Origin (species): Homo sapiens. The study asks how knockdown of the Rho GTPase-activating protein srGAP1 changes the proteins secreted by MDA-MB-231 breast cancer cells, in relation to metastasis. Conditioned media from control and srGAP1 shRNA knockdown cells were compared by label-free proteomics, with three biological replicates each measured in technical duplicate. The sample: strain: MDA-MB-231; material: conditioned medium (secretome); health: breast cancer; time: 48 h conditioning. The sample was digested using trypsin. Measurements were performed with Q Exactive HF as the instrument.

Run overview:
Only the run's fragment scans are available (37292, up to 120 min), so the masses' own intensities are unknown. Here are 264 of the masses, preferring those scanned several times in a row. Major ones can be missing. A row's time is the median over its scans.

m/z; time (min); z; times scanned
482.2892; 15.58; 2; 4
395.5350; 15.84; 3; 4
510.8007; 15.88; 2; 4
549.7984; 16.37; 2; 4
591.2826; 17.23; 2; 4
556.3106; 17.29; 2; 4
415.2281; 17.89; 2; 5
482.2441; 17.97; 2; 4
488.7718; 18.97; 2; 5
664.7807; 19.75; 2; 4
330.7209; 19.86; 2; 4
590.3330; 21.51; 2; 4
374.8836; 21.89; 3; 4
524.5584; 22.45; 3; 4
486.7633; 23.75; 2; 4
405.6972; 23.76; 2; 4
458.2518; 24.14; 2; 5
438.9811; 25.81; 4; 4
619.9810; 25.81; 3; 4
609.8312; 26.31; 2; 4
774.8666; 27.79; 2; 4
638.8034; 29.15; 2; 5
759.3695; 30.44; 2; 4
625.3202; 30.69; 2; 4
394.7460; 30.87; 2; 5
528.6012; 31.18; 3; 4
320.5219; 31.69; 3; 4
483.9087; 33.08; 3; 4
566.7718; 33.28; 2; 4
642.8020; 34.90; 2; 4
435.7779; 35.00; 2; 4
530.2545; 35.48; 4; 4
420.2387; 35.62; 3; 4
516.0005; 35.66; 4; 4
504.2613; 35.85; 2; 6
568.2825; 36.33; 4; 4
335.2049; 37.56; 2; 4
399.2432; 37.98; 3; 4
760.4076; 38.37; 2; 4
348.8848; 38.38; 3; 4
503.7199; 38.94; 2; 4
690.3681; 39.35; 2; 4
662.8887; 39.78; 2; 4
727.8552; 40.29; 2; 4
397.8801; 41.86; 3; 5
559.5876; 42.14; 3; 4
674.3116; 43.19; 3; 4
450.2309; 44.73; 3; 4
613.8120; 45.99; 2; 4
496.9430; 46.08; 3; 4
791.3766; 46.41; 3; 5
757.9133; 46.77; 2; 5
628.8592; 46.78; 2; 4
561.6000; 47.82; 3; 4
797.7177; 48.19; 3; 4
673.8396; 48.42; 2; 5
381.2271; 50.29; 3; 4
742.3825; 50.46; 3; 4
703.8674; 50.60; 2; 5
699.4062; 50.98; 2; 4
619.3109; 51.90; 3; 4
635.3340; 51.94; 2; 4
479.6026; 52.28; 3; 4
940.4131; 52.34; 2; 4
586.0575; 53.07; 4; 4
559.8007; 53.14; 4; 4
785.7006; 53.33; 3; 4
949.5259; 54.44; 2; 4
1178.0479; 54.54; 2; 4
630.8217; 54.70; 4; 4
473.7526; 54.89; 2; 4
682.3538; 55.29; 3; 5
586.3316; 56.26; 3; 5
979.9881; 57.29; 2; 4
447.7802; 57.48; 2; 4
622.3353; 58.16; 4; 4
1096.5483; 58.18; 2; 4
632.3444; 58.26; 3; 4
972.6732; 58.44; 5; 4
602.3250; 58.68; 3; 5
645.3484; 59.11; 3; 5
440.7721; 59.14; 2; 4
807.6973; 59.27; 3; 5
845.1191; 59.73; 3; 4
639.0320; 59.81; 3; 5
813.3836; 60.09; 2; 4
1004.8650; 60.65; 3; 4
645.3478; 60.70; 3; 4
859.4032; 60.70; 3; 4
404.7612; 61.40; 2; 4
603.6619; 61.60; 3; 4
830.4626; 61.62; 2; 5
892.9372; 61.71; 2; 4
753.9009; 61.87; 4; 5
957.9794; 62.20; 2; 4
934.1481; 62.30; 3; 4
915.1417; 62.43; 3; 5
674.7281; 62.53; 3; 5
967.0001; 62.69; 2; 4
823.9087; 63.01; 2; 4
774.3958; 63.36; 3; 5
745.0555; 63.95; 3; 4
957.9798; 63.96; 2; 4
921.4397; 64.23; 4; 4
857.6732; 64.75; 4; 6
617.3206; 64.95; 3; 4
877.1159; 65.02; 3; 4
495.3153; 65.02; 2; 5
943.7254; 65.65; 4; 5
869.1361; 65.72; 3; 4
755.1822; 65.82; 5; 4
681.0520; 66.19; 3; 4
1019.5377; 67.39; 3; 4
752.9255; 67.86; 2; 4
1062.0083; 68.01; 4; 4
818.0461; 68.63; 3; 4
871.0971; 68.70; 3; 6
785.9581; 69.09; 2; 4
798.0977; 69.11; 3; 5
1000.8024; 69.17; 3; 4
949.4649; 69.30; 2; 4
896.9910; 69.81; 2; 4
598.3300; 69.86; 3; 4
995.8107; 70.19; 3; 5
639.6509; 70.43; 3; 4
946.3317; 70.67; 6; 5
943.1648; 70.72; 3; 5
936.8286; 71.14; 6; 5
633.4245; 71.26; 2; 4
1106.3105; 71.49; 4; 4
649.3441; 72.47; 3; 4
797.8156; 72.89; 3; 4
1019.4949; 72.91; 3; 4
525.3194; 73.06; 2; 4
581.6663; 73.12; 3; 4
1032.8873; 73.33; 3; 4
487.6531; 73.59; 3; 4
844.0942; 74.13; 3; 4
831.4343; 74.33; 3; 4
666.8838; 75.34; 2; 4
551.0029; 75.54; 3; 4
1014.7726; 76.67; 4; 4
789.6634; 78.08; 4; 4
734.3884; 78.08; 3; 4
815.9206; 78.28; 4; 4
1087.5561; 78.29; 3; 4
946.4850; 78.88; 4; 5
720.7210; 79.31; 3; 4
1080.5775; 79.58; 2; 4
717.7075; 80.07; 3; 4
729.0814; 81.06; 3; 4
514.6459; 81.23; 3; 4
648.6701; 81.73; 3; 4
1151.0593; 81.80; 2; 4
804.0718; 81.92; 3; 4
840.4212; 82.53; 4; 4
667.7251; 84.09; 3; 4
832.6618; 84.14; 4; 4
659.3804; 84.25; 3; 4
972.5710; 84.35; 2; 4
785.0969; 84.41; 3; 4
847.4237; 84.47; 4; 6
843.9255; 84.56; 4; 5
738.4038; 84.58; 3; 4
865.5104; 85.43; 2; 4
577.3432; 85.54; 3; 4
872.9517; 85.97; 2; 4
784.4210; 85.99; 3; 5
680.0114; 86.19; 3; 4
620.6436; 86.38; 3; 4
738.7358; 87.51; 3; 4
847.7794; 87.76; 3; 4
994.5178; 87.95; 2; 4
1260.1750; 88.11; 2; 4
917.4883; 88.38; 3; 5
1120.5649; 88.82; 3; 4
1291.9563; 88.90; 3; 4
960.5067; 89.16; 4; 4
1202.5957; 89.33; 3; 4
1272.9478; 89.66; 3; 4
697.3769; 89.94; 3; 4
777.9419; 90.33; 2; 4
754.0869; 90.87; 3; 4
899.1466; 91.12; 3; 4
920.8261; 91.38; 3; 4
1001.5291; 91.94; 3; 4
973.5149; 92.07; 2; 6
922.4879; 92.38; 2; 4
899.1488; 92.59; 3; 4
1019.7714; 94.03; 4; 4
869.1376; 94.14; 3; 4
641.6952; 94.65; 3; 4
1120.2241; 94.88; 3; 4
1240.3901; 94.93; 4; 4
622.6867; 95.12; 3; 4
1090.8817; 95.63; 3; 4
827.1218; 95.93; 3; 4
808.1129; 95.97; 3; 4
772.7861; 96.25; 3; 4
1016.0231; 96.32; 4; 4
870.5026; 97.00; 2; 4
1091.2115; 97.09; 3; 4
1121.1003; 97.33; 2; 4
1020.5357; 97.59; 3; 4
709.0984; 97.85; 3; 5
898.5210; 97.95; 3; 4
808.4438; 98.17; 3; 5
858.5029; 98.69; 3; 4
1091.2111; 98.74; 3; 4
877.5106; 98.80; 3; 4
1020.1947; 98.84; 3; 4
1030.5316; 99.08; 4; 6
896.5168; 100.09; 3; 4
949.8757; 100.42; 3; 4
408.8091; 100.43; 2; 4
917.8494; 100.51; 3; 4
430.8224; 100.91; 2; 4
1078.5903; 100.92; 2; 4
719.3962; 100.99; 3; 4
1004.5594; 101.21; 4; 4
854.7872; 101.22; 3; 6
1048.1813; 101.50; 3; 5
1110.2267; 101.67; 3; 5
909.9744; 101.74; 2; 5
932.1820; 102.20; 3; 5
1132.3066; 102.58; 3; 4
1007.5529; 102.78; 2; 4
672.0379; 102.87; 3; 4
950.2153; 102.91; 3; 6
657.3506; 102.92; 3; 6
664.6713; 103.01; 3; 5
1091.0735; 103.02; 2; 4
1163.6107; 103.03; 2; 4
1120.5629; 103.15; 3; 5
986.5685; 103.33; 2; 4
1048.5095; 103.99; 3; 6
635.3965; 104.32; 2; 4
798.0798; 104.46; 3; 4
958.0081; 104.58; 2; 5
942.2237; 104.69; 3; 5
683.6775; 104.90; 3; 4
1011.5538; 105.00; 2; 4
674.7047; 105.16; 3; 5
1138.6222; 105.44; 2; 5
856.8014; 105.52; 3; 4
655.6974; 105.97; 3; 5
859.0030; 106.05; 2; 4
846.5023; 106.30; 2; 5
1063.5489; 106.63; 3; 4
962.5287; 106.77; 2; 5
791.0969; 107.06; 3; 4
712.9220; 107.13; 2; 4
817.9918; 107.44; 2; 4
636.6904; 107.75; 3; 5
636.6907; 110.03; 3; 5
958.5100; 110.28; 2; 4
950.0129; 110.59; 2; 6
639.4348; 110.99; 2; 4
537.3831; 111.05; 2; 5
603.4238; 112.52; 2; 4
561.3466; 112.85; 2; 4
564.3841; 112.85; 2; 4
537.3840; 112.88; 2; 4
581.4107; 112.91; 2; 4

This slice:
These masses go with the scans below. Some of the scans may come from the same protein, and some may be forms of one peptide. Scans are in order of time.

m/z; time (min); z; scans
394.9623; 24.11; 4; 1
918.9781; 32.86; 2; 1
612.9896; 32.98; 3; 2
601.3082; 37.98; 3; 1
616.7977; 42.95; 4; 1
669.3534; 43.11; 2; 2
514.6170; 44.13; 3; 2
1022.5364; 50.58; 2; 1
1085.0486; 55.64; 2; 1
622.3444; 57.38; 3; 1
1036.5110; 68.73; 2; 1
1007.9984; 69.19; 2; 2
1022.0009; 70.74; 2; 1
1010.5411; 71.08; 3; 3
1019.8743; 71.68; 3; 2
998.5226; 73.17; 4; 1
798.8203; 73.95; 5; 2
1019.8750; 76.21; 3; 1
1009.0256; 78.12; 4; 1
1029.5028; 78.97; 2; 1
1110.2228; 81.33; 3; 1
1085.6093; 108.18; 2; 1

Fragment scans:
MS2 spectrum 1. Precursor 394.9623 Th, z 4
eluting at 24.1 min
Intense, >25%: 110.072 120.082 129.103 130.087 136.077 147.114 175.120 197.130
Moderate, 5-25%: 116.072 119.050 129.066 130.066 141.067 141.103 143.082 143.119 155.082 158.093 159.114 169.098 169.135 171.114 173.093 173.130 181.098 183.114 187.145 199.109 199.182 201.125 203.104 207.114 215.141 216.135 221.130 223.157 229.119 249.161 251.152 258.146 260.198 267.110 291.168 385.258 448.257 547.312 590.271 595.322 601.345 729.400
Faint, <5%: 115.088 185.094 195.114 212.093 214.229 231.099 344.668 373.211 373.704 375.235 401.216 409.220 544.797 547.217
Labelled peaks: -
ID: unknown

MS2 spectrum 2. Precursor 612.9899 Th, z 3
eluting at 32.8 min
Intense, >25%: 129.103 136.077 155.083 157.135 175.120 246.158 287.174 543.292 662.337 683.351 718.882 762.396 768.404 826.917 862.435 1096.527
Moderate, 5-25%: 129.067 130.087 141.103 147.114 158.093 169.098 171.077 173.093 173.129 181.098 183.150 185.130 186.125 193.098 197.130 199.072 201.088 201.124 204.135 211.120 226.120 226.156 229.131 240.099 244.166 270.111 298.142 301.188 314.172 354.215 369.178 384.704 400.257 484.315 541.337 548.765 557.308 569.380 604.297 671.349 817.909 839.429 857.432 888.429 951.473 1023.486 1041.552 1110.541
Labelled peaks: int. GA (129.067); int. AP-CO (141.103); int. PG (155.083); a2 (157.135); y1-NH3 (158.093); int. AP (169.098); int. AE-CO (173.093); int. SL-CO (173.129); y1 (175.120); b2 (185.130); int. AE (201.088); int. SL (201.124); int. APG (226.120); y2-NH3 (229.131); y2 (246.158); int. PAE (298.142); b3 (314.172); int. APAE (369.178); y8^2 (384.704); y5 (543.292); y11^2 (548.765); y13^2 (662.337); y7 (671.349); y14^2 (718.882); y15^2 (762.396); y8 (768.404); y16-H2O^2 (817.909); y16^2 (826.917); y17^2 (862.435); y11 (1096.527)
ID: LAESLARPC[Carbamidomethyl]APGAPAEAR
Estimated confidence: confident
Protein: Pentraxin-related protein PTX3 (PTX3, P26022)

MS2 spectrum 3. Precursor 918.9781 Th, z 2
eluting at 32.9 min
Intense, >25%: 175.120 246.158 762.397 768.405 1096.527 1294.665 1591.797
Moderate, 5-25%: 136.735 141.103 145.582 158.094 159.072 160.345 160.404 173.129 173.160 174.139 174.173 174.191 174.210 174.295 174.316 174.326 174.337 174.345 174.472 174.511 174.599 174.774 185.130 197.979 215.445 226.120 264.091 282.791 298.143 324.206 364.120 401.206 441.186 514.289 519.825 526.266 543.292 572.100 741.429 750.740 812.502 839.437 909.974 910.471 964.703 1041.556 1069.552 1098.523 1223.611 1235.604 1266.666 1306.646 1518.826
Same neutral mass as scan 2, at another charge and at about the same time. The peaks in common include that scan's b2, y1, y2, y5, y8, y11 and y15^2.
Labelled peaks: y1-NH3 (158.094); y1 (175.120); b2 (185.130); int. APG (226.120); y2 (246.158); int. PAE (298.143); b4 (401.206); b5 (514.289); y5-NH3 (526.266); y5 (543.292); b7 (741.429); y15^2 (762.397); y8 (768.405); y9 (839.437); prec-H2O^2 (909.974); prec-NH3^2 (910.471); a10 (1041.556); b10 (1069.552); y11 (1096.527); y12-NH3 (1235.604); a13 (1266.666); b13 (1294.665); y13-NH3 (1306.646); b16 (1591.797)
ID: LAESLARPC[Carbamidomethyl]APGAPAEAR
Estimated confidence: confident
Protein: Pentraxin-related protein PTX3 (PTX3, P26022)

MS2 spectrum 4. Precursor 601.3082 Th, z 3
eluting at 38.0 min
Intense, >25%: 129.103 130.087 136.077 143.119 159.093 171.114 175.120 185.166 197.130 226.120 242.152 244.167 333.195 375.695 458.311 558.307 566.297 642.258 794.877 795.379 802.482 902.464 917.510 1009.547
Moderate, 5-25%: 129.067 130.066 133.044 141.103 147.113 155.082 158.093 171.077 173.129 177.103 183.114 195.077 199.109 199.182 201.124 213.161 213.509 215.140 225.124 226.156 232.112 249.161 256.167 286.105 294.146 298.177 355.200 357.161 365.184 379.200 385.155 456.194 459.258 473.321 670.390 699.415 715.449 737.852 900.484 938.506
Labelled peaks: Imm-C(cam) (133.044); y1-NH3 (158.093); y1 (175.120); a2 (185.166); b2 (213.161); y4 (458.311); y6 (670.390); y14^2 (795.379)
ID: LVTDC[Carbamidomethyl]VAAM[Carbamidomethyl]NPDAVLR
Estimated confidence: doubtful
Lower-ranked matches: [Carbamidomethyl]-LVTDC[Carbamidomethyl]VAAMNPDAVLR (doubtful)
Localization is not certain.
Protein: 3'(2'),5'-bisphosphate nucleotidase 1 (BPNT1, O95861), if the peptide is right

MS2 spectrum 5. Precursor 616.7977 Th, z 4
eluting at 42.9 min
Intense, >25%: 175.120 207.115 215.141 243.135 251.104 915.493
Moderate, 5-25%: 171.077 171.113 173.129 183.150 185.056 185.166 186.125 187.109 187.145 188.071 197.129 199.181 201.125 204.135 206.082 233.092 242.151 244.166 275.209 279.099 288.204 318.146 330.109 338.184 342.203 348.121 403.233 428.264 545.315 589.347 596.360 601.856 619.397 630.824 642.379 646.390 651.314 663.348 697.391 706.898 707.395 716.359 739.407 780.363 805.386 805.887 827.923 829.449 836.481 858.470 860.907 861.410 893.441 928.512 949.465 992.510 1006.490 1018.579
Labelled peaks: y5^3 (197.129); a2 (251.104); y2 (275.209); b2 (279.099); b3-H2O (348.121); y12^2 (630.824); y6 (646.390); y15^2 (805.386); y15^2 13C (805.887); y8 (858.470); y16-NH3^2 (860.907); y16-NH3^2 13C (861.410); y9 (915.493)
ID: DYSFTIQAYDC[Carbamidomethyl]GKGPDGTNVKK
Estimated confidence: fairly confident
Protein: Calsyntenin-1 (CLSTN1, O94985)

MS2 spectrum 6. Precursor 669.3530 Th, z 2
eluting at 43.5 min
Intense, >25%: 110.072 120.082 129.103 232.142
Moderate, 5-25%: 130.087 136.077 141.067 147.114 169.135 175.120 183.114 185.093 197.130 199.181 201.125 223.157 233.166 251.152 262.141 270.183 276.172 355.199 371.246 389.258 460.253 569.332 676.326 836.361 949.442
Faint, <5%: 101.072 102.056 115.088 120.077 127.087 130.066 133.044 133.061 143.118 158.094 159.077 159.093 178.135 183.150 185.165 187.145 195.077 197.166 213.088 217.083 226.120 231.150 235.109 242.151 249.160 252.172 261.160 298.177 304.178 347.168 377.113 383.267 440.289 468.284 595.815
Labelled peaks: Imm-E (102.056); Imm-F (120.082); Imm-C(cam) (133.044); y1-NH3 (158.094); y1 (175.120); y2 (232.142); b2 (276.172); y3 (347.168); b3-H2O (371.246); int. C[Carbamidomethyl]SE (377.113); b3 (389.258); y4 (460.253); y10^2 (595.815); y6 (676.326); y7 (836.361); y8 (949.442)
ID: FKLIC[Carbamidomethyl]SELN[Deamidated]GR
Estimated confidence: confident
Protein: Calsyntenin-1 (CLSTN1, O94985)

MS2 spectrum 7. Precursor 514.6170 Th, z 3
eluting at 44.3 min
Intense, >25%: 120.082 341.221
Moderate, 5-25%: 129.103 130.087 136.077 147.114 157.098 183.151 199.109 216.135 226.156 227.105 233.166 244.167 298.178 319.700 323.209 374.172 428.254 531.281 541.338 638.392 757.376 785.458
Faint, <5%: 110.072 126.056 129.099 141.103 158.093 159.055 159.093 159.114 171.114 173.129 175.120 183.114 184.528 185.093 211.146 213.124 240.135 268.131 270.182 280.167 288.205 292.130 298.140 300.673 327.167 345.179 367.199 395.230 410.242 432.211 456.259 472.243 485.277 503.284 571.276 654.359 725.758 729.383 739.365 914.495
Labelled peaks: Imm-F (120.082); y1-H2O (129.103); y1-NH3 (130.087); y1 (147.114); int. SP-CO (157.098); y3^2 (171.114); int. PL-CO (183.151); int. SP (185.093); b2-NH3 (199.109); int. PL (211.146); b2 (216.135); y2-H2O (226.156); int. PE (227.105); y2 (244.167); int. PLS-H2O (280.167); int. PLS (298.178); y6^2 (319.700); y3-H2O (323.209); b3-H2O (327.167); y3 (341.221); b3 (345.179); int. PEF (374.172); int. PLSP (395.230); y4-H2O (410.242); y4 (428.254); b4 (432.211); a5 (503.284); b5 (531.281); y5 (541.338); y6 (638.392); a7 (729.383); b7-H2O (739.365); b7 (757.376); y7 (785.458); y8 (914.495)
ID: SKESVPEFPLSPPK
Estimated confidence: confident
Protein: Stathmin (STMN1, P16949)

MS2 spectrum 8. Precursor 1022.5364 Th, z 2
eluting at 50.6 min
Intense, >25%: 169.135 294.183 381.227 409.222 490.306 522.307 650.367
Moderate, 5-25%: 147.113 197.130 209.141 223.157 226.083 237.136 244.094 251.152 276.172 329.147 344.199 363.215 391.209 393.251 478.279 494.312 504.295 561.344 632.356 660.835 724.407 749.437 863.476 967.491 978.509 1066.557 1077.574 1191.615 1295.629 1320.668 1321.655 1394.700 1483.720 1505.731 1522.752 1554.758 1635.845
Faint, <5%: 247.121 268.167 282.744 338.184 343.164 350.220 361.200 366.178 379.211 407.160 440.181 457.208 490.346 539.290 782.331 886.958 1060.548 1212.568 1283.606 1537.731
Labelled peaks: y1 (147.113); int. PV-CO (169.135); int. PV (197.130); int. VH-CO (209.141); int. HI-CO (223.157); int. NE-H2O (226.083); int. VH (237.136); int. NE (244.094); int. HI (251.152); int. APV (268.167); y2-H2O (276.172); y2 (294.183); int. VND (329.147); int. TVH (338.184); int. VNE (343.164); int. PVF (344.199); int. VHI (350.220); int. HIQ (379.211); a4 (381.227); b4-H2O (391.209); y3 (393.251); int. NEY (407.160); b4 (409.222); int. QVND (457.208); int. VHIQ (478.279); y4 (490.306); a5 (494.312); b5-H2O (504.295); b5 (522.307); b10^2 (539.290); y5 (561.344); b6-H2O (632.356); b6 (650.367); b12^2 (660.835); y6 (724.407); b7 (749.437); b8 (863.476); y15^2 (886.958); y8 (967.491); b9 (978.509); b10-NH3 (1060.548); y9 (1066.557); b10 (1077.574); b11 (1191.615); y11 (1295.629); b12 (1320.668); y12 (1394.700); b13 (1483.720); y13-NH3 (1505.731); y13 (1522.752); b14-NH3 (1537.731); b14 (1554.758); y14 (1635.845)
ID: ATVHIQVNDVNEYAPVFK
Estimated confidence: confident
Protein: Calsyntenin-1 (CLSTN1, O94985)

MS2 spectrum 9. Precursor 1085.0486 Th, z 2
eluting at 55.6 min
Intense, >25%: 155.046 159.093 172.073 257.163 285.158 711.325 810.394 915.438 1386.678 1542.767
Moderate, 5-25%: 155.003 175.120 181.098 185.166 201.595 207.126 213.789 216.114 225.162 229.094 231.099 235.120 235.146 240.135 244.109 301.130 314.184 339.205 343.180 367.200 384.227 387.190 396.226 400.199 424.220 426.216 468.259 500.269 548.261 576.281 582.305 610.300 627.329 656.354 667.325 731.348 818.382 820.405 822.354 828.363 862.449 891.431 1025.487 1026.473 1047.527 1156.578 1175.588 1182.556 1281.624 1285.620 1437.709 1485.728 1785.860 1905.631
Labelled peaks: b2-NH3 (155.046); Imm-W (159.093); b2 (172.073); int. PH-CO (207.126); int. GW-CO (216.114); int. TE (231.099); int. PH (235.120); int. GW (244.109); a3 (257.163); b3 (285.158); int. GWG (301.130); int. IQP (339.205); int. VGW (343.180); b4-NH3 (367.200); b4 (384.227); int. GVTE (387.190); int. VGWG (400.199); b5-NH3 (424.220); int. PHGGAQ (548.261); b6-NH3 (610.300); b6 (627.329); b7-NH3 (667.325); y8 (818.382); y9 (915.438); y10-H2O (1025.487); y10-NH3 (1026.473); y20-H2O^2 (1047.527); y11 (1156.578); y12 (1285.620); y13 (1386.678); y14 (1485.728); y15 (1542.767); y17 (1785.860)
ID: GNIVGWGVTEIQPHGGAQYVS
Estimated confidence: confident
Protein: Pentraxin-related protein PTX3 (PTX3, P26022)

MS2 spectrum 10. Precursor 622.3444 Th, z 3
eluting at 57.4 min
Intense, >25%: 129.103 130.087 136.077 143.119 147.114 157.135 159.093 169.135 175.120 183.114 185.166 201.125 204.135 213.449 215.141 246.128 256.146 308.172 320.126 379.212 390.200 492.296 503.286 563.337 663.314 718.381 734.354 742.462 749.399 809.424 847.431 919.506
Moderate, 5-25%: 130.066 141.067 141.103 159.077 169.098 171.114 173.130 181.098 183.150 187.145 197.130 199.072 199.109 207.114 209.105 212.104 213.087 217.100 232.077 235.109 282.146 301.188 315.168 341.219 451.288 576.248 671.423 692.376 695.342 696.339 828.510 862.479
Labelled peaks: y1-H2O (129.103); y1-NH3 (130.087); a2 (143.119); y1 (147.114); b2 (171.114); int. AH (209.105); int. AC[Carbamidomethyl] (232.077); b3 (308.172); y2-H2O (315.168); int. GVIA (341.219); b4 (379.212); y3 (390.200); b5 (492.296); y4 (503.286); b6 (563.337); y5 (663.314); b7 (692.376); y6 (734.354); b8 (749.399); y7 (847.431); b9 (862.479); b10 (919.506)
ID: VAHALAEGLGVIAC[Carbamidomethyl]IGE[Carbamidomethyl]K
Estimated confidence: leaning
Protein: Triosephosphate isomerase (TPI1, P60174), if the peptide is right

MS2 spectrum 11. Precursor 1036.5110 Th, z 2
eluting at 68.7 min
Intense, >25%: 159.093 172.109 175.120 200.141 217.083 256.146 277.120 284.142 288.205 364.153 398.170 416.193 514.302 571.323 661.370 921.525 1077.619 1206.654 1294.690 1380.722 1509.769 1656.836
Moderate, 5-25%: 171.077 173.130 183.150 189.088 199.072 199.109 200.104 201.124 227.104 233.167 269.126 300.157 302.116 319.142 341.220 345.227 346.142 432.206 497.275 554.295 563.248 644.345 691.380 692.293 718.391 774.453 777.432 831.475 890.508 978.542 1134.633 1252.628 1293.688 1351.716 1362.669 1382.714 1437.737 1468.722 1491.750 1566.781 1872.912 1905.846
Labelled peaks: a2 (172.109); y1 (175.120); int. SE-CO (189.088); int. SE-H2O (199.072); int. PE-CO (199.109); b2 (200.104); int. SE (217.083); int. PE (227.104); b3-H2O (269.126); int. EF (277.120); y2 (288.205); int. SEF-H2O (346.142); int. SEF (364.153); b4-H2O (398.170); y4-NH3 (497.275); y4 (514.302); b5 (563.248); y5-NH3 (644.345); y5 (661.370); b6 (692.293); y6 (774.453); y7 (921.525); y9 (1077.619); y10 (1206.654); y11 (1293.688); y11 13C (1294.690); y12 (1380.722); y13-H2O (1491.750); y13 (1509.769); y14 (1656.836); y16 (1872.912)
ID: [Carbamidomethyl]-AASEFESSEGVFLFPELR
Estimated confidence: leaning
Protein: Calsyntenin-1 (CLSTN1, O94985), if the peptide is right

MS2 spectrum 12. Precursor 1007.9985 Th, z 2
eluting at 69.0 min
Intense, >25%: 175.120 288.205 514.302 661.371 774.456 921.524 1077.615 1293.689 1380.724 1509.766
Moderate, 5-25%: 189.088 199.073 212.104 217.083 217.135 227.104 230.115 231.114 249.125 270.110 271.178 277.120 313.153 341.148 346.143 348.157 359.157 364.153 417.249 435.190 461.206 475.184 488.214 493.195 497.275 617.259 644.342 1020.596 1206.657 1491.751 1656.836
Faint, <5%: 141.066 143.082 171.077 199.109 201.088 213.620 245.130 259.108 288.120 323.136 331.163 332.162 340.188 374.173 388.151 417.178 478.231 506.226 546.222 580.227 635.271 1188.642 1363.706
Labelled peaks: b2 (143.082); y1 (175.120); int. SE-CO (189.088); int. SE-H2O (199.073); int. PE-CO (199.109); b3-H2O (212.104); int. SE (217.083); int. FP-CO (217.135); int. PE (227.104); b3 (230.115); int. FP (245.130); int. EF-CO (249.125); int. EF-H2O (259.108); int. ASE-H2O (270.110); y2-NH3 (271.178); int. EF (277.120); int. ASE (288.120); y2 (288.205); a4 (331.163); int. PEL (340.188); b4-H2O (341.148); int. SEF-H2O (346.143); b4 (359.157); int. SEF (364.153); int. FPE (374.173); y3 (417.249); int. ASEF (435.190); a5 (478.231); b5-H2O (488.214); int. SEFE (493.195); y4-NH3 (497.275); b5 (506.226); y4 (514.302); b6-H2O (617.259); b6 (635.271); y5-NH3 (644.342); y5 (661.371); y6 (774.456); y7 (921.524); y8 (1020.596); y9 (1077.615); y10-H2O (1188.642); y10 (1206.657); y11 (1293.689); y12-NH3 (1363.706); y12 (1380.724); y13-H2O (1491.751); y13 (1509.766); y14 (1656.836)
ID: AASEFESSEGVFLFPELR
Estimated confidence: confident
Protein: Calsyntenin-1 (CLSTN1, O94985)

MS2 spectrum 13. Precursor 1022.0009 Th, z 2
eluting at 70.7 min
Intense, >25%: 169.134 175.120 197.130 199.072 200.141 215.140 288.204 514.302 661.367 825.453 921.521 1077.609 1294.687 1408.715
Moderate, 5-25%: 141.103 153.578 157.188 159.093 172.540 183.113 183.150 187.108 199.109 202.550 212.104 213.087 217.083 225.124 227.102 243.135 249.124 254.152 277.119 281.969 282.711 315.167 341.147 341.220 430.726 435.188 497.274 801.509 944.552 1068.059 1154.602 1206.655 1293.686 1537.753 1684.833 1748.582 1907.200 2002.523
Compared with scan 12, the neutral mass is about 28.00 Da heavier. Recurring here: that scan's y1, y2, y4, y5, y7, y9, y10 and y11. Shifted by that mass: that scan's y12 to 1408.715, y13 to 1537.753, y14 to 1684.833.
Labelled peaks: y1 (175.120); int. SE-H2O (199.072); int. PE-CO (199.109); b3-H2O (212.104); int. EL-CO (215.140); int. SE (217.083); int. EL-H2O (225.124); int. PE (227.102); int. EL (243.135); int. EF-CO (249.124); int. EF (277.119); y2 (288.204); b4-H2O (341.147); int. ASEF (435.188); y4-NH3 (497.274); y4 (514.302); y5 (661.367); y7 (921.521); y9 (1077.609); y10 (1206.655); y11 (1293.686); y12 (1408.715); y13 (1537.753); y14 (1684.833)
ID: AASEFES[Formyl]SEGVFLFPELR
Estimated confidence: fairly confident
Protein: Calsyntenin-1 (CLSTN1, O94985)

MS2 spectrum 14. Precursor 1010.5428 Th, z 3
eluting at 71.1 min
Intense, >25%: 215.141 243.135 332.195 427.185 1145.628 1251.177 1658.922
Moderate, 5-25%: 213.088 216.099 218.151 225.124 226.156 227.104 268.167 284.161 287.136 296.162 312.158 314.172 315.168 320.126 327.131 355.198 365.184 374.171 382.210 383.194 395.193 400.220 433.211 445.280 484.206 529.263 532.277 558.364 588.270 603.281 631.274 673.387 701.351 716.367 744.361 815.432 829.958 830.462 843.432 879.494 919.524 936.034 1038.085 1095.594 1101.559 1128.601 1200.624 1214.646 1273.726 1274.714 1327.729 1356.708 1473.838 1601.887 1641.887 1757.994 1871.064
Labelled peaks: int. PD (213.088); a2 (215.141); int. SQ (216.099); y2 (218.151); b2-H2O (225.124); int. KP (226.156); int. PE (227.104); b2 (243.135); int. ASQ (287.136); b3-H2O (296.162); int. PDV (312.158); b3 (314.172); y3-NH3 (315.168); int. DGF (320.126); y3 (332.195); int. KPE (355.198); int. PEF (374.171); b4-H2O (383.194); int. LASQ (400.220); int. PDVD (427.185); int. DGFL (433.211); y4 (445.280); int. PDVDG (484.206); b5 (529.263); y5 (558.364); int. PEFVD (588.270); int. PDVDGF (631.274); y6 (673.387); int. PEFVDI (701.351); y16^2 (829.958); y16^2 13C (830.462); y17^2 (879.494); y8 (919.524); y18^2 (936.034); y20^2 (1038.085); y21^2 (1095.594); y10-NH3 (1128.601); y10 (1145.628); y24^2 (1251.177); y11 (1273.726); y13 (1473.838); y15 (1601.887); y16-NH3 (1641.887); y16 (1658.922); y17 (1757.994); y18 (1871.064)
ID: ELASQPDVDGFLVGGASLKPEFVDIINAK
Estimated confidence: confident
Protein: Triosephosphate isomerase (TPI1, P60174)

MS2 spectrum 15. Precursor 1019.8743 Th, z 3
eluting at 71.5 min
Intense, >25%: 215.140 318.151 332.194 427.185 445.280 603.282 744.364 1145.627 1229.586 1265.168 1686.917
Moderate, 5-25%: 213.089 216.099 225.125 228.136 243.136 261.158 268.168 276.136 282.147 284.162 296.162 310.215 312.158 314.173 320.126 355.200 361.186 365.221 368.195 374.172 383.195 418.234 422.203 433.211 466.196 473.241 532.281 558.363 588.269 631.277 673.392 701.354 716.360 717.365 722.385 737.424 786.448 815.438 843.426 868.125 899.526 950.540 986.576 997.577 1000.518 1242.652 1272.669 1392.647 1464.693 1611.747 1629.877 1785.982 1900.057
Labelled peaks: -
ID: no reliable match

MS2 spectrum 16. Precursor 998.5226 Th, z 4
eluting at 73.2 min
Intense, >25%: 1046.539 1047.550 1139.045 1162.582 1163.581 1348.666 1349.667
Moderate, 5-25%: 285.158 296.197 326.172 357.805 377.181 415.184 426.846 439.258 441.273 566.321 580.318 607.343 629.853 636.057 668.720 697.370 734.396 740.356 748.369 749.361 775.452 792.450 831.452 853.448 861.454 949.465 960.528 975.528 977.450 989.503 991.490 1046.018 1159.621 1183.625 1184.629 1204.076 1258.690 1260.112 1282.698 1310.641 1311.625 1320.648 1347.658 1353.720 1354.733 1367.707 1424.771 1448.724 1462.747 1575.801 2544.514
Labelled peaks: b3 (285.158); y3 (377.181); int. GEDL (415.184); b11^2 (580.318); b12^2 (629.853); b7 (734.396); y6 (740.356); b8 (831.452); y7 (853.448); y18^2 (1046.018); b10 (1046.539); b10 13C (1047.550); y20^2 (1139.045); b11 (1159.621); b12 (1258.690); y22^2 (1260.112); y23^2 (1310.641); y11 (1320.648); b13-NH3 (1354.733); y12 (1448.724)
ID: GVQIQAHPSQLVLTLEGEDLGELDKAMQHISYLN[Deamidated]SR
Estimated confidence: fairly confident
Protein: Calsyntenin-1 (CLSTN1, O94985)

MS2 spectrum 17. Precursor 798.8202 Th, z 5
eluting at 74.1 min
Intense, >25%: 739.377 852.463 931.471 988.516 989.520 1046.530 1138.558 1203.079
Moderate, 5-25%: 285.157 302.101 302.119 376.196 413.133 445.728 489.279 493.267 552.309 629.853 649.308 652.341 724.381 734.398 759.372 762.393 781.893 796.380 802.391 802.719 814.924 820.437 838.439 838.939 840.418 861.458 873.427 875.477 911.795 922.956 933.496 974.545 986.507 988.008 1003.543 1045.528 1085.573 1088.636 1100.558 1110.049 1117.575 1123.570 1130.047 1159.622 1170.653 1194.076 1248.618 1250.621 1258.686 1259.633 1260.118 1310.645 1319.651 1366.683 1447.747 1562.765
Against scan 16, the neutral mass is about 1.00 Da lighter. The peaks in common include that scan's b3, b7, b10, b11, b12 and b12^2. Shifted by that mass, divided by the ion's charge: that scan's y6 to 739.377, y7 to 852.463, y11 to 1319.651, y12 to 1447.747, y18^2 to 1045.528.
Labelled peaks: b3 (285.157); int. GED (302.101); y3 (376.196); y4 (489.279); b12^2 (629.853); y5 (652.341); y12^2 (724.381); b7 (734.398); y6 (739.377); y20^3 (759.372); y13^2 (781.893); y21^3 (802.391); y21^3 13C (802.719); y14^2 (838.439); y14^2 13C (838.939); y7 (852.463); y16-NH3^2 (922.956); y16^2 (931.471); y17^2 (988.008); y17^2 13C (988.516); y8 (989.520); y18^2 (1045.528); b10 (1046.530); y9-NH3 (1100.558); y19^2 (1110.049); y9 (1117.575); y20-NH3^2 (1130.047); y20^2 (1138.558); b11 (1159.622); y21-H2O^2 (1194.076); y21^2 (1203.079); y10 (1248.618); y22-H2O^2 (1250.621); b12 (1258.686); y22^2 (1259.633); y11 (1319.651); y24^2 (1366.683); y12 (1447.747); y13 (1562.765)
ID: GVQIQAHPSQLVLTLEGEDLGELDKAMQHISYLNSR
Estimated confidence: confident
Protein: Calsyntenin-1 (CLSTN1, O94985)

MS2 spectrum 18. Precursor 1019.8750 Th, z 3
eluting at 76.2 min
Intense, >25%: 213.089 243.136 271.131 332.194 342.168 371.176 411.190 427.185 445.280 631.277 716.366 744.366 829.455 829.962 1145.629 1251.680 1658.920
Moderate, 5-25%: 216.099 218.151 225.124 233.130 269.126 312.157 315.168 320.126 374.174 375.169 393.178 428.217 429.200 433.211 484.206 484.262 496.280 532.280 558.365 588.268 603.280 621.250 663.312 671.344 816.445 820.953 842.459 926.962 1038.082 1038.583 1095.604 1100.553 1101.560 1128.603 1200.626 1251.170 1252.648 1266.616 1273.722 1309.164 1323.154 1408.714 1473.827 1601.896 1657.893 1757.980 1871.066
Relative to scan 14, this peptide measures about 28.00 Da heavier. The peaks in common include that scan's y15, y16, y16^2, y17, y18, y20^2, y21^2 and y24^2. Shifted by that mass: scan 14's b2 to 271.131, b3 to 342.168.
Labelled peaks: int. PD (213.089); int. SQ (216.099); y2 (218.151); a2 (243.136); b2 (271.131); int. PDV (312.157); y3-NH3 (315.168); int. DGF (320.126); y3 (332.194); b3 (342.168); int. PEF (374.174); b4-H2O (411.190); int. PDVD (427.185); b4 (429.200); int. DGFL (433.211); y4 (445.280); int. PDVDG (484.206); y5 (558.365); int. PEFVD (588.268); int. PDVDGF (631.277); y16-H2O^2 (820.953); y16^2 (829.962); y20^2 (1038.082); y20^2 13C (1038.583); y21^2 (1095.604); y10-NH3 (1128.603); y10 (1145.629); y24^2 (1251.170); y24^2 13C (1251.680); y11 (1273.722); y13 (1473.827); y15 (1601.896); y16 (1658.920); y17 (1757.980); y18 (1871.066)
ID: [Formyl]-ELASQPDVDGFLVGGASLKPEFVDIINAK
Estimated confidence: fairly confident
Protein: Triosephosphate isomerase (TPI1, P60174)

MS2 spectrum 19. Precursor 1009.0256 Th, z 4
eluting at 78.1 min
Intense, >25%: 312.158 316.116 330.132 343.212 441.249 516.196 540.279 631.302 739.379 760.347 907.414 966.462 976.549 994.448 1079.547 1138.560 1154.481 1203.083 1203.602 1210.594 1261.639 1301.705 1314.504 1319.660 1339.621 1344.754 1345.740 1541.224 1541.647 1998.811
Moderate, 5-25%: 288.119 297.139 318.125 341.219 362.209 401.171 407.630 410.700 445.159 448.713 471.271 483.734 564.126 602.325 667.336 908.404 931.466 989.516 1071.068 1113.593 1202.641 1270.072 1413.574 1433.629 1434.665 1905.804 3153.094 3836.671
Labelled peaks: b4 (441.249); y4-H2O (471.271); y6 (739.379); y16^2 (931.466); y8 (989.516); y20^2 (1138.560); b11 (1202.641); y21^2 (1203.083); b12 (1301.705); y11 (1319.660)
ID: [Carbamyl]-GVQIQAHPSQLVLTLEGEDLGELDKAMQHISYLNSR
Estimated confidence: doubtful
Protein: Calsyntenin-1 (CLSTN1, O94985), if the peptide is right

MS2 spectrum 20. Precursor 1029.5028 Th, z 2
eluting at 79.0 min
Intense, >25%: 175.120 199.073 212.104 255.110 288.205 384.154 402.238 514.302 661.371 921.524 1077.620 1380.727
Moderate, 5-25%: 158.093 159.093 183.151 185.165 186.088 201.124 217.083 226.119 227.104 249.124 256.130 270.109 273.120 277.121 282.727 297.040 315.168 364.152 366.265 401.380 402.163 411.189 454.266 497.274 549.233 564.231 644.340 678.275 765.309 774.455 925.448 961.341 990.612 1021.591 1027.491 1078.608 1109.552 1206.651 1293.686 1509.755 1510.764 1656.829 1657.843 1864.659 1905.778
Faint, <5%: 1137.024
Against scan 12, this peptide measures about 43.01 Da heavier. Shared peaks include scan 12's y6, y7, y9, y10, y11, y12, y13 and y14. Moved by the same mass: that scan's b2 to 186.088, b3 to 273.120, b4 to 402.163, b5 to 549.233, b6 to 678.275.
Labelled peaks: a2 (158.093); y1 (175.120); b2 (186.088); int. SE-H2O (199.073); int. SE (217.083); int. PE (227.104); int. EF-CO (249.124); b3-H2O (255.110); b3 (273.120); int. EF (277.121); y2 (288.205); int. SEF (364.152); b4-H2O (384.154); b4 (402.163); y4-NH3 (497.274); y4 (514.302); b5 (549.233); y5-NH3 (644.340); y5 (661.371); b6 (678.275); b7 (765.309); y6 (774.455); y7 (921.524); y9 (1077.620); y10 (1206.651); y11 (1293.686); y12 (1380.727); y13 (1509.755); y13 13C (1510.764); y14 (1656.829); y14 13C (1657.843)
ID: [Carbamyl]-AASEFESSEGVFLFPELR
Estimated confidence: fairly confident
Protein: Calsyntenin-1 (CLSTN1, O94985)

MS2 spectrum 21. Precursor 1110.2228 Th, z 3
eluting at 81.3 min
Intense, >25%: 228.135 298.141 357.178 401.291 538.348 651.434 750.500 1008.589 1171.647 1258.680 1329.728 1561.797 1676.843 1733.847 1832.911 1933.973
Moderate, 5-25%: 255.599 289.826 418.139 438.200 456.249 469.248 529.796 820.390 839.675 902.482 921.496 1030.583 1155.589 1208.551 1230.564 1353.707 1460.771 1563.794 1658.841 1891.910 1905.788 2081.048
Labelled peaks: b2 (228.135); b3 (357.178); y3 (401.291); b4 (456.249); y4 (538.348); y5 (651.434); y6 (750.500); y8 (1008.589); y9 (1171.647); b12-H2O (1230.564); y10 (1258.680); y11 (1329.728); y12 (1460.771); y13 (1561.797); y14-H2O (1658.841); y14 (1676.843); y16 (1832.911); y17 (1933.973); y18 (2081.048)
ID: [Carbamidomethyl]-GIEVSSSELGMTFTGVDTMASYEEVLHLLR
Estimated confidence: leaning
Protein: Calsyntenin-1 (CLSTN1, O94985), if the peptide is right

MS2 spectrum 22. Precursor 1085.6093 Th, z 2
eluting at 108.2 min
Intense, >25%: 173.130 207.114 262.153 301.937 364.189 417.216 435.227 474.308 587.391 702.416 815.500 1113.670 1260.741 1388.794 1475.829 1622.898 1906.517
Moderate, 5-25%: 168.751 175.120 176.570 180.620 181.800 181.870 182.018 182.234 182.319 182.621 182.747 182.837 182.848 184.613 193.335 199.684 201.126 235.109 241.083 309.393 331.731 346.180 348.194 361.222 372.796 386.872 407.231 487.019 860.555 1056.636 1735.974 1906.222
Labelled peaks: a2 (173.130); y1 (175.120); b2 (201.126); int. YA-CO (207.114); int. YA (235.109); y2 (262.153); b3-H2O (346.180); int. LYA (348.194); y3 (361.222); b3 (364.189); a4 (407.231); b4-H2O (417.216); b4 (435.227); y4 (474.308); y5 (587.391); y6 (702.416); y7 (815.500); y9 (1056.636); y10 (1113.670); y11 (1260.741); y12 (1388.794); y13 (1475.829); y14 (1622.898); y15 (1735.974)
ID: SLYAIFSQFGQILDILVSR
Estimated confidence: confident
Protein: U1 small nuclear ribonucleoprotein A (SNRPA, P09012)

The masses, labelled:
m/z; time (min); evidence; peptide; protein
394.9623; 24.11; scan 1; unknown; -
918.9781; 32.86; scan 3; LAESLARPC[Carbamidomethyl]APGAPAEAR; PTX3
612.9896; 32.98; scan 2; LAESLARPC[Carbamidomethyl]APGAPAEAR; PTX3
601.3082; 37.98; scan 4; LVTDC[Carbamidomethyl]VAAM[Carbamidomethyl]NPDAVLR (only a guess); BPNT1, if the peptide is right
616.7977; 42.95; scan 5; DYSFTIQAYDC[Carbamidomethyl]GKGPDGTNVKK; CLSTN1
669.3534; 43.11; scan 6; FKLIC[Carbamidomethyl]SELN[Deamidated]GR; CLSTN1
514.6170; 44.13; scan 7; SKESVPEFPLSPPK; STMN1
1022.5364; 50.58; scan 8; ATVHIQVNDVNEYAPVFK; CLSTN1
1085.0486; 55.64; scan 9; GNIVGWGVTEIQPHGGAQYVS; PTX3
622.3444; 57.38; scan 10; VAHALAEGLGVIAC[Carbamidomethyl]IGE[Carbamidomethyl]K (uncertain); TPI1, if the peptide is right
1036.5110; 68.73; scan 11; [Carbamidomethyl]-AASEFESSEGVFLFPELR (uncertain); CLSTN1, if the peptide is right
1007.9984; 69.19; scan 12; AASEFESSEGVFLFPELR; CLSTN1
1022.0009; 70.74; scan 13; AASEFES[Formyl]SEGVFLFPELR; CLSTN1
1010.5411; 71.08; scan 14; ELASQPDVDGFLVGGASLKPEFVDIINAK; TPI1
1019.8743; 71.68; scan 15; unknown; -
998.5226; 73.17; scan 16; GVQIQAHPSQLVLTLEGEDLGELDKAMQHISYLN[Deamidated]SR; CLSTN1
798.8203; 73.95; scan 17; GVQIQAHPSQLVLTLEGEDLGELDKAMQHISYLNSR; CLSTN1
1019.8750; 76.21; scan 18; [Formyl]-ELASQPDVDGFLVGGASLKPEFVDIINAK; TPI1
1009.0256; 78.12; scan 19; [Carbamyl]-GVQIQAHPSQLVLTLEGEDLGELDKAMQHISYLNSR (only a guess); CLSTN1, if the peptide is right
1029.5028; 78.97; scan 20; [Carbamyl]-AASEFESSEGVFLFPELR; CLSTN1
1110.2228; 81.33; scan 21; [Carbamidomethyl]-GIEVSSSELGMTFTGVDTMASYEEVLHLLR (uncertain); CLSTN1, if the peptide is right
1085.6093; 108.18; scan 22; SLYAIFSQFGQILDILVSR; SNRPA

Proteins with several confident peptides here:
- Scans 2, 3 and 9: 2 peptides of Pentraxin-related protein PTX3 (PTX3, P26022). These scans cover residues 95-112 and 361-381 of its 381 residues.
- Scans 5, 6, 8, 12, 13, 16, 17 and 20: 5 peptides of Calsyntenin-1 (CLSTN1, O94985). These scans cover residues 123-144, 148-165, 576-611, 666-683 and 790-800 of its 981 residues. Scans 11, 19 and 21 may belong here too.